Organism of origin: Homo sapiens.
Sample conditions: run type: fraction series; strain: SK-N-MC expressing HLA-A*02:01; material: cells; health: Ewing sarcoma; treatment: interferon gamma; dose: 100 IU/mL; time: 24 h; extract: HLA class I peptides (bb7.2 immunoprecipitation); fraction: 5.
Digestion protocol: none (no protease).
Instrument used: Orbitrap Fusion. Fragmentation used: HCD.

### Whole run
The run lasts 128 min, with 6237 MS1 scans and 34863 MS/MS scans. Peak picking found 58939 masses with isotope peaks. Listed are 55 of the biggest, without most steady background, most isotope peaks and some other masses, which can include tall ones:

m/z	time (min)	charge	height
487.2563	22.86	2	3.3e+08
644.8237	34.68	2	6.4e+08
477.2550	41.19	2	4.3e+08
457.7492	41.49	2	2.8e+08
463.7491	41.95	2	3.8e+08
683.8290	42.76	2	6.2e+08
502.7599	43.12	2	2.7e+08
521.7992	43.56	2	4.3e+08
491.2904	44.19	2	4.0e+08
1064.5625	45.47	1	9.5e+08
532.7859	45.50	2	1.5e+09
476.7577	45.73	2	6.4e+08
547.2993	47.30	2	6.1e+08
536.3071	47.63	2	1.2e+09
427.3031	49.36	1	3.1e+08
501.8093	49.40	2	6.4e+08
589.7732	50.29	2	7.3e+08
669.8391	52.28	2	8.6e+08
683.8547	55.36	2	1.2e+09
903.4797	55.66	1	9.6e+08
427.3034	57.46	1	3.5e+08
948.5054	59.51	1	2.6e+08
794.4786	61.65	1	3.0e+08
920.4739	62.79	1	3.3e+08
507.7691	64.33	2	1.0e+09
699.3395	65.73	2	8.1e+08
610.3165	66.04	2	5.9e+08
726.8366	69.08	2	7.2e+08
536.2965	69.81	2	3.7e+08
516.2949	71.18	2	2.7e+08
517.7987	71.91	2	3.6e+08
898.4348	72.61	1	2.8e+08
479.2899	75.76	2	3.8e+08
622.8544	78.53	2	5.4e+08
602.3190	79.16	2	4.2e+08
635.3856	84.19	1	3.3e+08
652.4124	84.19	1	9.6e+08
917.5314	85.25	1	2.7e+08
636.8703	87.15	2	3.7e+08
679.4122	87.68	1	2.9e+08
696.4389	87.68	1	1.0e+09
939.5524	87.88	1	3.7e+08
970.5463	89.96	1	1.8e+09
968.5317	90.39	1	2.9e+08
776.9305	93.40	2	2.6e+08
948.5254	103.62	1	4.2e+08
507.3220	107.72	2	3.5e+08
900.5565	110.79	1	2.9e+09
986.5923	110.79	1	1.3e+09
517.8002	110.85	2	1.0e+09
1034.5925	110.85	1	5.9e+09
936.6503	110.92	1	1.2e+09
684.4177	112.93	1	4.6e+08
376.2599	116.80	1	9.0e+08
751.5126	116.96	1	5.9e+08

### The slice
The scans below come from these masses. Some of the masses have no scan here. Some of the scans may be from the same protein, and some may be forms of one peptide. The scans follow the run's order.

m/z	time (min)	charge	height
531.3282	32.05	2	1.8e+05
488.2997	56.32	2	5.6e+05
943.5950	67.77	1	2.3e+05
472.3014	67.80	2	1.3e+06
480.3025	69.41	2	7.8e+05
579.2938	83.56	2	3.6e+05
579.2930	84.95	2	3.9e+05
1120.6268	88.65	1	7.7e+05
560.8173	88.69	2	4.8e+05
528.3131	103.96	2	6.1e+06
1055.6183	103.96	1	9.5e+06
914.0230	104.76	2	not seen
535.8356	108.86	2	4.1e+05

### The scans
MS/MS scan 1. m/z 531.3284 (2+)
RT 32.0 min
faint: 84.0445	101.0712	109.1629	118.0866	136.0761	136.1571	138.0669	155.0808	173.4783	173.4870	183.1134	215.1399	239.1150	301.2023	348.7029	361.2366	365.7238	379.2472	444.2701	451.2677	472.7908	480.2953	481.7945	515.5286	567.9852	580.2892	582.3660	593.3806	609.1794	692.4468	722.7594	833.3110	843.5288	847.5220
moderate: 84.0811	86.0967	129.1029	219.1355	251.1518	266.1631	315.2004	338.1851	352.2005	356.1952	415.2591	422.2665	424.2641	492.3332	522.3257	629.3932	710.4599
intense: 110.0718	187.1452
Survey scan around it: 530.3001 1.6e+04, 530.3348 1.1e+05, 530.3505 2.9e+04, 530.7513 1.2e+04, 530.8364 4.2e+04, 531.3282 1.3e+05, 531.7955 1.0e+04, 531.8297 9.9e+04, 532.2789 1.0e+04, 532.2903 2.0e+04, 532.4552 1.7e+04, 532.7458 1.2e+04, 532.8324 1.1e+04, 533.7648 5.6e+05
Peak labels: 84.08 [imm(K-NH3)]; 86.10 [imm(L/I)]; 110.07 [imm(H)]; 118.09 [y1]; 187.15 [a2]; 215.14 [b2]; 219.14 [y2]; 239.12 [int(HT)]; 251.15 [int(IH)]; 266.16 [int(HK)]; 338.19 [y3-H2O]; 352.20 [b3]; 356.20 [y3]; 379.25 [int(IHK)]; 415.26 [y7-H2O^2]; 422.27 [b7^2]; 424.26 [y7^2]; 451.27 [y4-H2O]; 472.79 [b8^2]; 480.30 [b4]; 492.33 [int(IHKI)]; 522.33 [parent-H2O^2]; 582.37 [y5]; 593.38 [b5]; 692.45 [y6-H2O]; 710.46 [y6]; 843.53 [b7]; 847.52 [y7]
Putative IDs:
1. TIHKIIHTV	99%
From: Putative zinc finger protein 730 (ZNF730, Q6ZMV8)

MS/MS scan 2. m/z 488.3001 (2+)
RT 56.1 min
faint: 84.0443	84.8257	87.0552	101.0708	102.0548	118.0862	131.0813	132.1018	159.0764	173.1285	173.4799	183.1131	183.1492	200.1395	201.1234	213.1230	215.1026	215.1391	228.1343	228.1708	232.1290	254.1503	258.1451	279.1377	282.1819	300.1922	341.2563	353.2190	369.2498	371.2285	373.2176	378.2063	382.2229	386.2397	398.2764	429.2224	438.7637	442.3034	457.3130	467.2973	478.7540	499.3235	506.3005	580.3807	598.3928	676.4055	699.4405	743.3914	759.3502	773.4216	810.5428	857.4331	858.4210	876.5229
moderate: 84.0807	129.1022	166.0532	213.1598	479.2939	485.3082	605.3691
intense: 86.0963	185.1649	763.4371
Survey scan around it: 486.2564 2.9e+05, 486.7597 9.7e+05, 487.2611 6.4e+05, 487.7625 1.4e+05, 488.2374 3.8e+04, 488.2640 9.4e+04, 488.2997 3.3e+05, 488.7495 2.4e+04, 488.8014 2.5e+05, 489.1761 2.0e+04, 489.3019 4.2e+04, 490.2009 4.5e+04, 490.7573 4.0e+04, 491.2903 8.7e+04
Peak labels: 84.08 [imm(K-NH3)]; 86.10 [imm(L/I)]; 102.05 [y1-CH4SO]; 131.08 [int(SA-CO)]; 159.08 [int(SA)]; 166.05 [y1]; 173.13 [int(LS-CO)]; 183.11 [int(LS-H2O)]; 185.16 [a2]; 201.12 [int(LS)]; 213.16 [b2]; 215.14 [y2-CH4SO]; 228.17 [int(VK)]; 258.15 [int(SAV)]; 279.14 [y2]; 282.18 [b3-H2O]; 300.19 [b3]; 341.26 [int(KVL)]; 353.22 [b4-H2O]; 371.23 [b4]; 373.22 [y7-H2O^2]; 378.21 [y3]; 382.22 [y7^2]; 386.24 [int(SAVK)]; 398.28 [int(AVKV)]; 438.76 [y8^2]; 442.30 [y4-CH4SO]; 479.29 [parent-H2O^2]; 506.30 [y4]; 580.38 [b6-H2O]; 598.39 [b6]; 605.37 [y5]; 676.41 [y6]; 699.44 [y7-CH4SO]; 763.44 [y7]; 810.54 [b8]; 876.52 [y8]
Putative IDs:
1. VLSAVKVLM[Oxidation]	99%
From: AP-1 complex subunit beta-1 (AP1B1, Q10567) (or a close relative)

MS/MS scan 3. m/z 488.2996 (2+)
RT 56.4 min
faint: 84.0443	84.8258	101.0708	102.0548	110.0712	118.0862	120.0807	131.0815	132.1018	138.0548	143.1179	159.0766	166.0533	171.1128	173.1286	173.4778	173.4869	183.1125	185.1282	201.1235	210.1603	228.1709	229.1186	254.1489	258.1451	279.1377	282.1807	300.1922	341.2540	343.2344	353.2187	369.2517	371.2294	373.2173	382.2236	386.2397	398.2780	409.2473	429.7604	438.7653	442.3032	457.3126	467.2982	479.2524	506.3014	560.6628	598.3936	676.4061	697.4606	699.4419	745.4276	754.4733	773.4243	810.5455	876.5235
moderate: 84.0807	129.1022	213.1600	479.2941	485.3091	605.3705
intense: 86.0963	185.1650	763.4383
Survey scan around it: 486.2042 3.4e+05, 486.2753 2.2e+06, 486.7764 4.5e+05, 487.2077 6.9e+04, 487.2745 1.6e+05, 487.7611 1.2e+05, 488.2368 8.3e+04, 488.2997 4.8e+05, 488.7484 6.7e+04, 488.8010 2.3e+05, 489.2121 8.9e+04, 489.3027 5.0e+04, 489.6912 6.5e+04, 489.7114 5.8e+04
The same precursor as scan 2 and at about the same time. The peaks in common include that scan's y2, y4, y5, y6, y7, y7^2, y8 and y8^2.
Peak labels: 84.08 [imm(K-NH3)]; 86.10 [imm(L/I)]; 102.05 [y1-CH4SO]; 131.08 [int(SA-CO)]; 143.12 [int(AV-CO)]; 159.08 [int(SA)]; 166.05 [y1]; 171.11 [int(AV)]; 173.13 [int(LS-CO)]; 183.11 [int(LS-H2O)]; 185.17 [a2]; 201.12 [int(LS)]; 213.16 [b2]; 228.17 [int(VK)]; 258.15 [int(SAV)]; 279.14 [y2]; 282.18 [b3-H2O]; 300.19 [b3]; 341.25 [int(KVL)]; 343.23 [a4]; 353.22 [b4-H2O]; 371.23 [b4]; 373.22 [y7-H2O^2]; 382.22 [y7^2]; 386.24 [int(SAVK)]; 398.28 [int(AVKV)]; 429.76 [y8-H2O^2]; 438.77 [y8^2]; 442.30 [y4-CH4SO]; 479.29 [parent-H2O^2]; 506.30 [y4]; 598.39 [b6]; 605.37 [y5]; 676.41 [y6]; 697.46 [b7]; 699.44 [y7-CH4SO]; 745.43 [y7-H2O]; 763.44 [y7]; 810.55 [b8]; 876.52 [y8]
Putative IDs:
1. VLSAVKVLM[Oxidation]	99%
From: AP-1 complex subunit beta-1 (AP1B1, Q10567) (or a close relative)

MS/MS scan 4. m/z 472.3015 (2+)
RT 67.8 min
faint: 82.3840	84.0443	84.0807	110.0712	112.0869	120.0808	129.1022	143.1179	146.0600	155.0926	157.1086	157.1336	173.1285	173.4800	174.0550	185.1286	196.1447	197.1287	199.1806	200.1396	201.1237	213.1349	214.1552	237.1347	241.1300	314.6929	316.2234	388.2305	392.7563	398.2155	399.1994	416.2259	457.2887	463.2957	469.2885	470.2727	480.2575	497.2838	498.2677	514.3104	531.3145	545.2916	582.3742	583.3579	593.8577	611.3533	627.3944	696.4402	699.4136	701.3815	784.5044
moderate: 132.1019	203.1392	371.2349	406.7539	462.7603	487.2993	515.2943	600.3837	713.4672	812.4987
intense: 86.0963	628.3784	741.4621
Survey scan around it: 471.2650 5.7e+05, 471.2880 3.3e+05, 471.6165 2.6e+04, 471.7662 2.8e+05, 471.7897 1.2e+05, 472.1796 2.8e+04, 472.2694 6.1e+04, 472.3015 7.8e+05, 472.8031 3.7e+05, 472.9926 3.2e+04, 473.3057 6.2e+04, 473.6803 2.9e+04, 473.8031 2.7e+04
Peak labels: 86.10 [imm(L/I)]; 112.09 [imm(R-NH3)]; 132.10 [y1]; 185.13 [y2-H2O]; 203.14 [y2]; 241.13 [b2-NH3]; 314.69 [b6^2]; 316.22 [y3]; 371.23 [b7^2]; 388.23 [a4]; 398.22 [b4-H2O]; 399.20 [b4-NH3]; 406.75 [b8^2]; 416.23 [b4]; 463.30 [parent-H2O^2]; 487.30 [a5]; 497.28 [b5-H2O]; 498.27 [b5-NH3]; 515.29 [b5]; 600.38 [a6]; 611.35 [b6-NH3]; 628.38 [b6]; 713.47 [a7]; 741.46 [b7]; 784.50 [a8]; 812.50 [b8]
Putative IDs:
1. RTASVIIAL	90%
From: Anthrax toxin receptor 1 (ANTXR1, Q9H6X2)

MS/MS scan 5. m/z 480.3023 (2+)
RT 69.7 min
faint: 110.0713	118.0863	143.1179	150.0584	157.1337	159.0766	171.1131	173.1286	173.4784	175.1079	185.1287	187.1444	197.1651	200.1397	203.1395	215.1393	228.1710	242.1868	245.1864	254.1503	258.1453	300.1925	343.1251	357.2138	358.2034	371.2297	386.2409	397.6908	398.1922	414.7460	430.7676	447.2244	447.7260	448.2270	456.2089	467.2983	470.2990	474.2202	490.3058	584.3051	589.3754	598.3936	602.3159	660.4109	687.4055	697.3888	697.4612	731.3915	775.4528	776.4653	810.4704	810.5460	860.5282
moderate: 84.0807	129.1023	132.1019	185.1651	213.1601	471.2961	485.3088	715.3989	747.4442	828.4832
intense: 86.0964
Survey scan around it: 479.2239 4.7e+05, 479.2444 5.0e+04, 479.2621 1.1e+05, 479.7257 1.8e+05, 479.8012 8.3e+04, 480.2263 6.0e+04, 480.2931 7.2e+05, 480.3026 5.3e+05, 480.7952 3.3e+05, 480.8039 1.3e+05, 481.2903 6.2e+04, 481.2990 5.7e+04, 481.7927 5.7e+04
Against scan 3, the neutral mass is about 15.99 Da lighter. The peaks in common include scan 3's b2, b3, b4, b6, b7 and b8. Shifted by that mass: that scan's y1 to 150.06, y4 to 490.31, y5 to 589.38, y6 to 660.41, y7 to 747.44.
Peak labels: 84.08 [imm(K-NH3)]; 86.10 [imm(L/I)]; 143.12 [int(AV-CO)]; 150.06 [y1]; 159.08 [int(SA)]; 171.11 [int(AV)]; 185.17 [a2]; 213.16 [b2]; 228.17 [int(VK)]; 258.15 [int(SAV)]; 300.19 [b3]; 371.23 [b4]; 386.24 [int(SAVK)]; 430.77 [y8^2]; 470.30 [b5]; 471.30 [parent-H2O^2]; 490.31 [y4]; 589.38 [y5]; 598.39 [b6]; 660.41 [y6]; 697.46 [b7]; 747.44 [y7]; 810.55 [b8]; 860.53 [y8]
Putative IDs:
1. VLSAVKVLM	99%
From: AP-1 complex subunit beta-1 (AP1B1, Q10567) (or a close relative)

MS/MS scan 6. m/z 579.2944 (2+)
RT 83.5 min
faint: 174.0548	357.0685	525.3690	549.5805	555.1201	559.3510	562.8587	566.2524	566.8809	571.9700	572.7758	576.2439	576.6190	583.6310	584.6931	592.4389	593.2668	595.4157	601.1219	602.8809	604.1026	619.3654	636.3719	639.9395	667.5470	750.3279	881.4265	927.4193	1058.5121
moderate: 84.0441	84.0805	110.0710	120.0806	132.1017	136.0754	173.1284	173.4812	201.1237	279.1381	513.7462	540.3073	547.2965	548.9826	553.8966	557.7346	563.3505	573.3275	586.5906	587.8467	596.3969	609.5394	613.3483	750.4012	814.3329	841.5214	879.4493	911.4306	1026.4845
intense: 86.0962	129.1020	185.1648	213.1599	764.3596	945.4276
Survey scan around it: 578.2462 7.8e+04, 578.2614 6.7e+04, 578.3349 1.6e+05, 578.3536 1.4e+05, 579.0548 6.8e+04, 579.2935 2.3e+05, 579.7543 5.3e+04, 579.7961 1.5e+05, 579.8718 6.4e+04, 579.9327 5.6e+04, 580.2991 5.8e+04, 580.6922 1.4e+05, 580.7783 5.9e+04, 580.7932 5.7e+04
Peak labels: 84.04 [imm(E-H2O)]; 84.08 [imm(K-NH3)]; 86.10 [imm(L/I)]; 120.08 [imm(F)]; 132.10 [y1]; 185.16 [a2]; 213.16 [b2]; 279.14 [y2]; 513.75 [b8^2]; 547.30 [parent-CH4SO^2]; 619.37 [b5]; 750.40 [b6]; 879.45 [b7]; 881.43 [y7-CH4SO]; 927.42 [y7-H2O]; 945.43 [y7]; 1026.48 [b8]; 1058.51 [y8]
Putative IDs:
1. VLMKFMEM[Oxidation]L	95%
From: AP-1 complex subunit beta-1 (AP1B1, Q10567)

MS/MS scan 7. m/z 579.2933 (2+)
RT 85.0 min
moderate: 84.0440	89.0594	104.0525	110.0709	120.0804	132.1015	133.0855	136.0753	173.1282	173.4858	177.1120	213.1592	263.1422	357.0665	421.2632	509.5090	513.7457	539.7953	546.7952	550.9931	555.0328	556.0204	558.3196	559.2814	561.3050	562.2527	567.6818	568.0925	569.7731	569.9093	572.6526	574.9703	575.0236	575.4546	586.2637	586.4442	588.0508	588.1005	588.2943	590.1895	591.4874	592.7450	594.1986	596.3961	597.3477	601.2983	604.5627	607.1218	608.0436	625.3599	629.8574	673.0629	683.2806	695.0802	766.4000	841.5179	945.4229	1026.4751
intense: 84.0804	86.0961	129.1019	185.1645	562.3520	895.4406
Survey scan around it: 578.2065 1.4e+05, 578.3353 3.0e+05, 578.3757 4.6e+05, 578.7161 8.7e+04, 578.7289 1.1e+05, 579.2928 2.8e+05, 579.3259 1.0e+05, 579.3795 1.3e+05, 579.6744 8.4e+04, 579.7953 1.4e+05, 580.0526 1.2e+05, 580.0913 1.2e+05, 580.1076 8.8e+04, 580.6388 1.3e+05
Peak labels: 84.04 [imm(E-H2O)]; 84.08 [imm(K-NH3)]; 86.10 [imm(L/I)]; 104.05 [imm(M)]; 120.08 [imm(F)]; 132.10 [y1]; 185.16 [a2]; 213.16 [b2]; 263.14 [y2]; 513.75 [b8^2]; 766.40 [b6]; 895.44 [b7]; 945.42 [y7]; 1026.48 [b8]
Putative IDs:
1. VLMKFM[Oxidation]EML	45%
2. VLM[Oxidation]KFMEML	25%
3. another sequence or form	30%
Same sequence; the site is what is uncertain.
From: AP-1 complex subunit beta-1 (AP1B1, Q10567), if the peptide is right

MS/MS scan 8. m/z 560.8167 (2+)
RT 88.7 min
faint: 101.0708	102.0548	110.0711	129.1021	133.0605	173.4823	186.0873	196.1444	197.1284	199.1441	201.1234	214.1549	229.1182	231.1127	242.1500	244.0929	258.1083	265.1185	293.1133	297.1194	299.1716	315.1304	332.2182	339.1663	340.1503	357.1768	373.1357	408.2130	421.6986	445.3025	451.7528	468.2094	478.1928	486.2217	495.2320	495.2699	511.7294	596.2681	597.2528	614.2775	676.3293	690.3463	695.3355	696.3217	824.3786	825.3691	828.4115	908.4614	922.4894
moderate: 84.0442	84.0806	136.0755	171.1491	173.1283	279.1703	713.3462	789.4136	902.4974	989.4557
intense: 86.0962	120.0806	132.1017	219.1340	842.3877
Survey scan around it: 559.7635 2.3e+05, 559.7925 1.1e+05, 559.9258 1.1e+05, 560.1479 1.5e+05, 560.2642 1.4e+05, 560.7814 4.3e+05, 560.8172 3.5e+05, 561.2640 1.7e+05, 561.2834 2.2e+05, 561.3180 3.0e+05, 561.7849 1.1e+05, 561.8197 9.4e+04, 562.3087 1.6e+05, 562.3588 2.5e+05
Peak labels: 84.04 [imm(E-H2O)]; 86.10 [imm(L/I)]; 101.07 [imm(Q)]; 102.05 [imm(E)]; 132.10 [y1]; 136.08 [imm(Y)]; 171.15 [a2]; 199.14 [b2]; 201.12 [y2-H2O]; 219.13 [y2]; 297.12 [int(EGQ-H2O)]; 299.17 [int(GQL)]; 315.13 [int(EGQ)]; 332.22 [y3]; 445.30 [y4]; 478.19 [int(YEGQ)]; 676.33 [b6]; 789.41 [b7]; 902.50 [b8]; 922.49 [y8]
Putative IDs:
1. VVYEGQLISI	85%
2. another sequence or form	15%
From: Fibronectin (FN1, P02751)

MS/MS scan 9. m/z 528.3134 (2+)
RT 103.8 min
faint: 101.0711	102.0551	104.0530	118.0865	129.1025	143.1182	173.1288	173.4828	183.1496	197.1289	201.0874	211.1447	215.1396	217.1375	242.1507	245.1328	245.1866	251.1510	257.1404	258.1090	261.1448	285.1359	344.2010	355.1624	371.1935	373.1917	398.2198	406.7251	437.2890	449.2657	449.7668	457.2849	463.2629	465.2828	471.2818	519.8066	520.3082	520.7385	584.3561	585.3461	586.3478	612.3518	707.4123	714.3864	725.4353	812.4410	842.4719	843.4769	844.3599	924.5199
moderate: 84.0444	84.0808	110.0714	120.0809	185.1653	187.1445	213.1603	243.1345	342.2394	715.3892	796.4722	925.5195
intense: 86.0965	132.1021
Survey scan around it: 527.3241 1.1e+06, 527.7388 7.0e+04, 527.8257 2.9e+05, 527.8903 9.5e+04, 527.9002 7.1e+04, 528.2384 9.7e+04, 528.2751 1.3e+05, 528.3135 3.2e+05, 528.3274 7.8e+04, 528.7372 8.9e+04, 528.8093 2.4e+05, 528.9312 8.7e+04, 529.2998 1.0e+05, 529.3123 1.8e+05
Peak labels: 84.04 [imm(E-H2O)]; 86.10 [imm(L/I)]; 101.07 [imm(Q)]; 102.06 [imm(E)]; 104.05 [imm(M)]; 132.10 [y1]; 183.15 [int(PL-CO)]; 185.17 [a2]; 211.14 [int(PL)]; 213.16 [b2]; 217.14 [int(LM-CO)]; 242.15 [int(LQ)]; 245.13 [int(LM)]; 245.19 [y2]; 258.11 [int(QE)]; 342.24 [y3]; 344.20 [b3]; 355.16 [int(QEP)]; 371.19 [int(LQE)]; 373.19 [int(MLQ)]; 457.28 [b4]; 471.28 [y4]; 585.35 [b5]; 714.39 [b6]; 924.52 [b8]
Putative IDs:
1. VLMLQEPLL	99%
From: Dolichyl-diphosphooligosaccharide--protein glycosyltransferase subunit 1 (RPN1, P04843)
Likely co-fragmented peptide: TLLHFLAEL [z=2] - 215.14 [b2]; 261.14 [y2]; 465.28 [b4]; 612.35 [b5]; 725.44 [b6]; 796.47 [b7]; 925.52 [b8]

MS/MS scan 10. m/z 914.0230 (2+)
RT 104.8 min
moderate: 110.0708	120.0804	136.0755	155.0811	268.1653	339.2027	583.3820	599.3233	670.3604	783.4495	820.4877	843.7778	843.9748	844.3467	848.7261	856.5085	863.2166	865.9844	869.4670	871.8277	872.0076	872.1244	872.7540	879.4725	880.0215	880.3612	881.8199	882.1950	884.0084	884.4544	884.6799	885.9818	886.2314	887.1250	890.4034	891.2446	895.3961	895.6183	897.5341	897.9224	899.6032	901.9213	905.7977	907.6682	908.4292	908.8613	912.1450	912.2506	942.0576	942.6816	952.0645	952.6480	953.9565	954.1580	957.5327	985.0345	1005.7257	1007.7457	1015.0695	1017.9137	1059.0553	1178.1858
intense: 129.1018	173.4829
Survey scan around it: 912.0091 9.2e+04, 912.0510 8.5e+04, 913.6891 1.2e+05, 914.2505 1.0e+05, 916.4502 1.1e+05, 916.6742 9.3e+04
Peak labels: nothing assigned
Putative IDs: not identified

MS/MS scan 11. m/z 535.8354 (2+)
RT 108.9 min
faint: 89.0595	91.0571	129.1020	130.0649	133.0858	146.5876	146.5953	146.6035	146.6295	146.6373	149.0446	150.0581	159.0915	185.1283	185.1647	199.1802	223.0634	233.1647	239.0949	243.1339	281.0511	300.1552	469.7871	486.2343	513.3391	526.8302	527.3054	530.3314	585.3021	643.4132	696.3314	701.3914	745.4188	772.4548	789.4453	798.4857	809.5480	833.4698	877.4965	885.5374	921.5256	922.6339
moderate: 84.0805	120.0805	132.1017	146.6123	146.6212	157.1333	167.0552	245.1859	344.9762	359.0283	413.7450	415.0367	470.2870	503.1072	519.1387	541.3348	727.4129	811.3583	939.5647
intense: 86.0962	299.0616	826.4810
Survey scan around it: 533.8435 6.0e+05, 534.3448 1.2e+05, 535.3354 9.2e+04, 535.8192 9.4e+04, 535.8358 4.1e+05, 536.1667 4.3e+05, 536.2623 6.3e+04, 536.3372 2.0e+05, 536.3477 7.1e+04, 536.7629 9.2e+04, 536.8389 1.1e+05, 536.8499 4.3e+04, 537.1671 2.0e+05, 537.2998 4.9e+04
Peak labels: 84.08 [imm(K-NH3)]; 86.10 [imm(L/I)]; 132.10 [y1]; 157.13 [int(AL-CO)]; 159.09 [imm(W)]; 185.13 [int(AL)]; 245.19 [y2]; 300.16 [int(LDA)]; 413.75 [b7^2]; 470.29 [b8^2]; 486.23 [int(DALW)]; 513.34 [a5]; 526.83 [parent-H2O^2]; 530.33 [y4]; 541.33 [b5]; 643.41 [y5]; 727.41 [b6]; 798.49 [a7]; 826.48 [b7]; 939.56 [b8]
Putative IDs:
1. KLDALWVLL	99%
From: Anthrax toxin receptor 1 (ANTXR1, Q9H6X2)

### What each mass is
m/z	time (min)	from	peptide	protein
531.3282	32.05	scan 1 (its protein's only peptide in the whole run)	TIHKIIHTV	ZNF730 (rests on one peptide)
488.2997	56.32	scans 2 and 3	VLSAVKVLM[Oxidation]	AP1B1 (or a close relative)
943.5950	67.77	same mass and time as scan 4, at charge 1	RTASVIIAL	ANTXR1
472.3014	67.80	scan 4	RTASVIIAL	ANTXR1
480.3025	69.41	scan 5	VLSAVKVLM	AP1B1 (or a close relative)
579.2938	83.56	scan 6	VLMKFMEM[Oxidation]L	AP1B1
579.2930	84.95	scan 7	VLMKFM[Oxidation]EML (only a guess)	AP1B1, if the peptide is right
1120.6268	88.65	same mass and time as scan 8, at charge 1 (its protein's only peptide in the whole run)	VVYEGQLISI	FN1 (rests on one peptide)
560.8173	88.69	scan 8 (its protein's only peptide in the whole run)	VVYEGQLISI	FN1 (rests on one peptide)
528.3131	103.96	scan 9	VLMLQEPLL	RPN1
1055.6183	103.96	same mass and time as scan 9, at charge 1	VLMLQEPLL	RPN1
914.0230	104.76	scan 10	unlabelled	-
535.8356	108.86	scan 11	KLDALWVLL	ANTXR1

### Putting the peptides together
- Scans 2, 3, 5 and 6: 2 peptides of AP-1 complex subunit beta-1 (AP1B1, Q10567). These scans cover residues 256-270 of its 949 residues. 1 of the peptides could also come from a close relative. Scan 7 may belong here too.
- Scans 4 and 11: 2 peptides of Anthrax toxin receptor 1 (ANTXR1, Q9H6X2). These scans cover residues 140-148 and 453-461 of its 564 residues.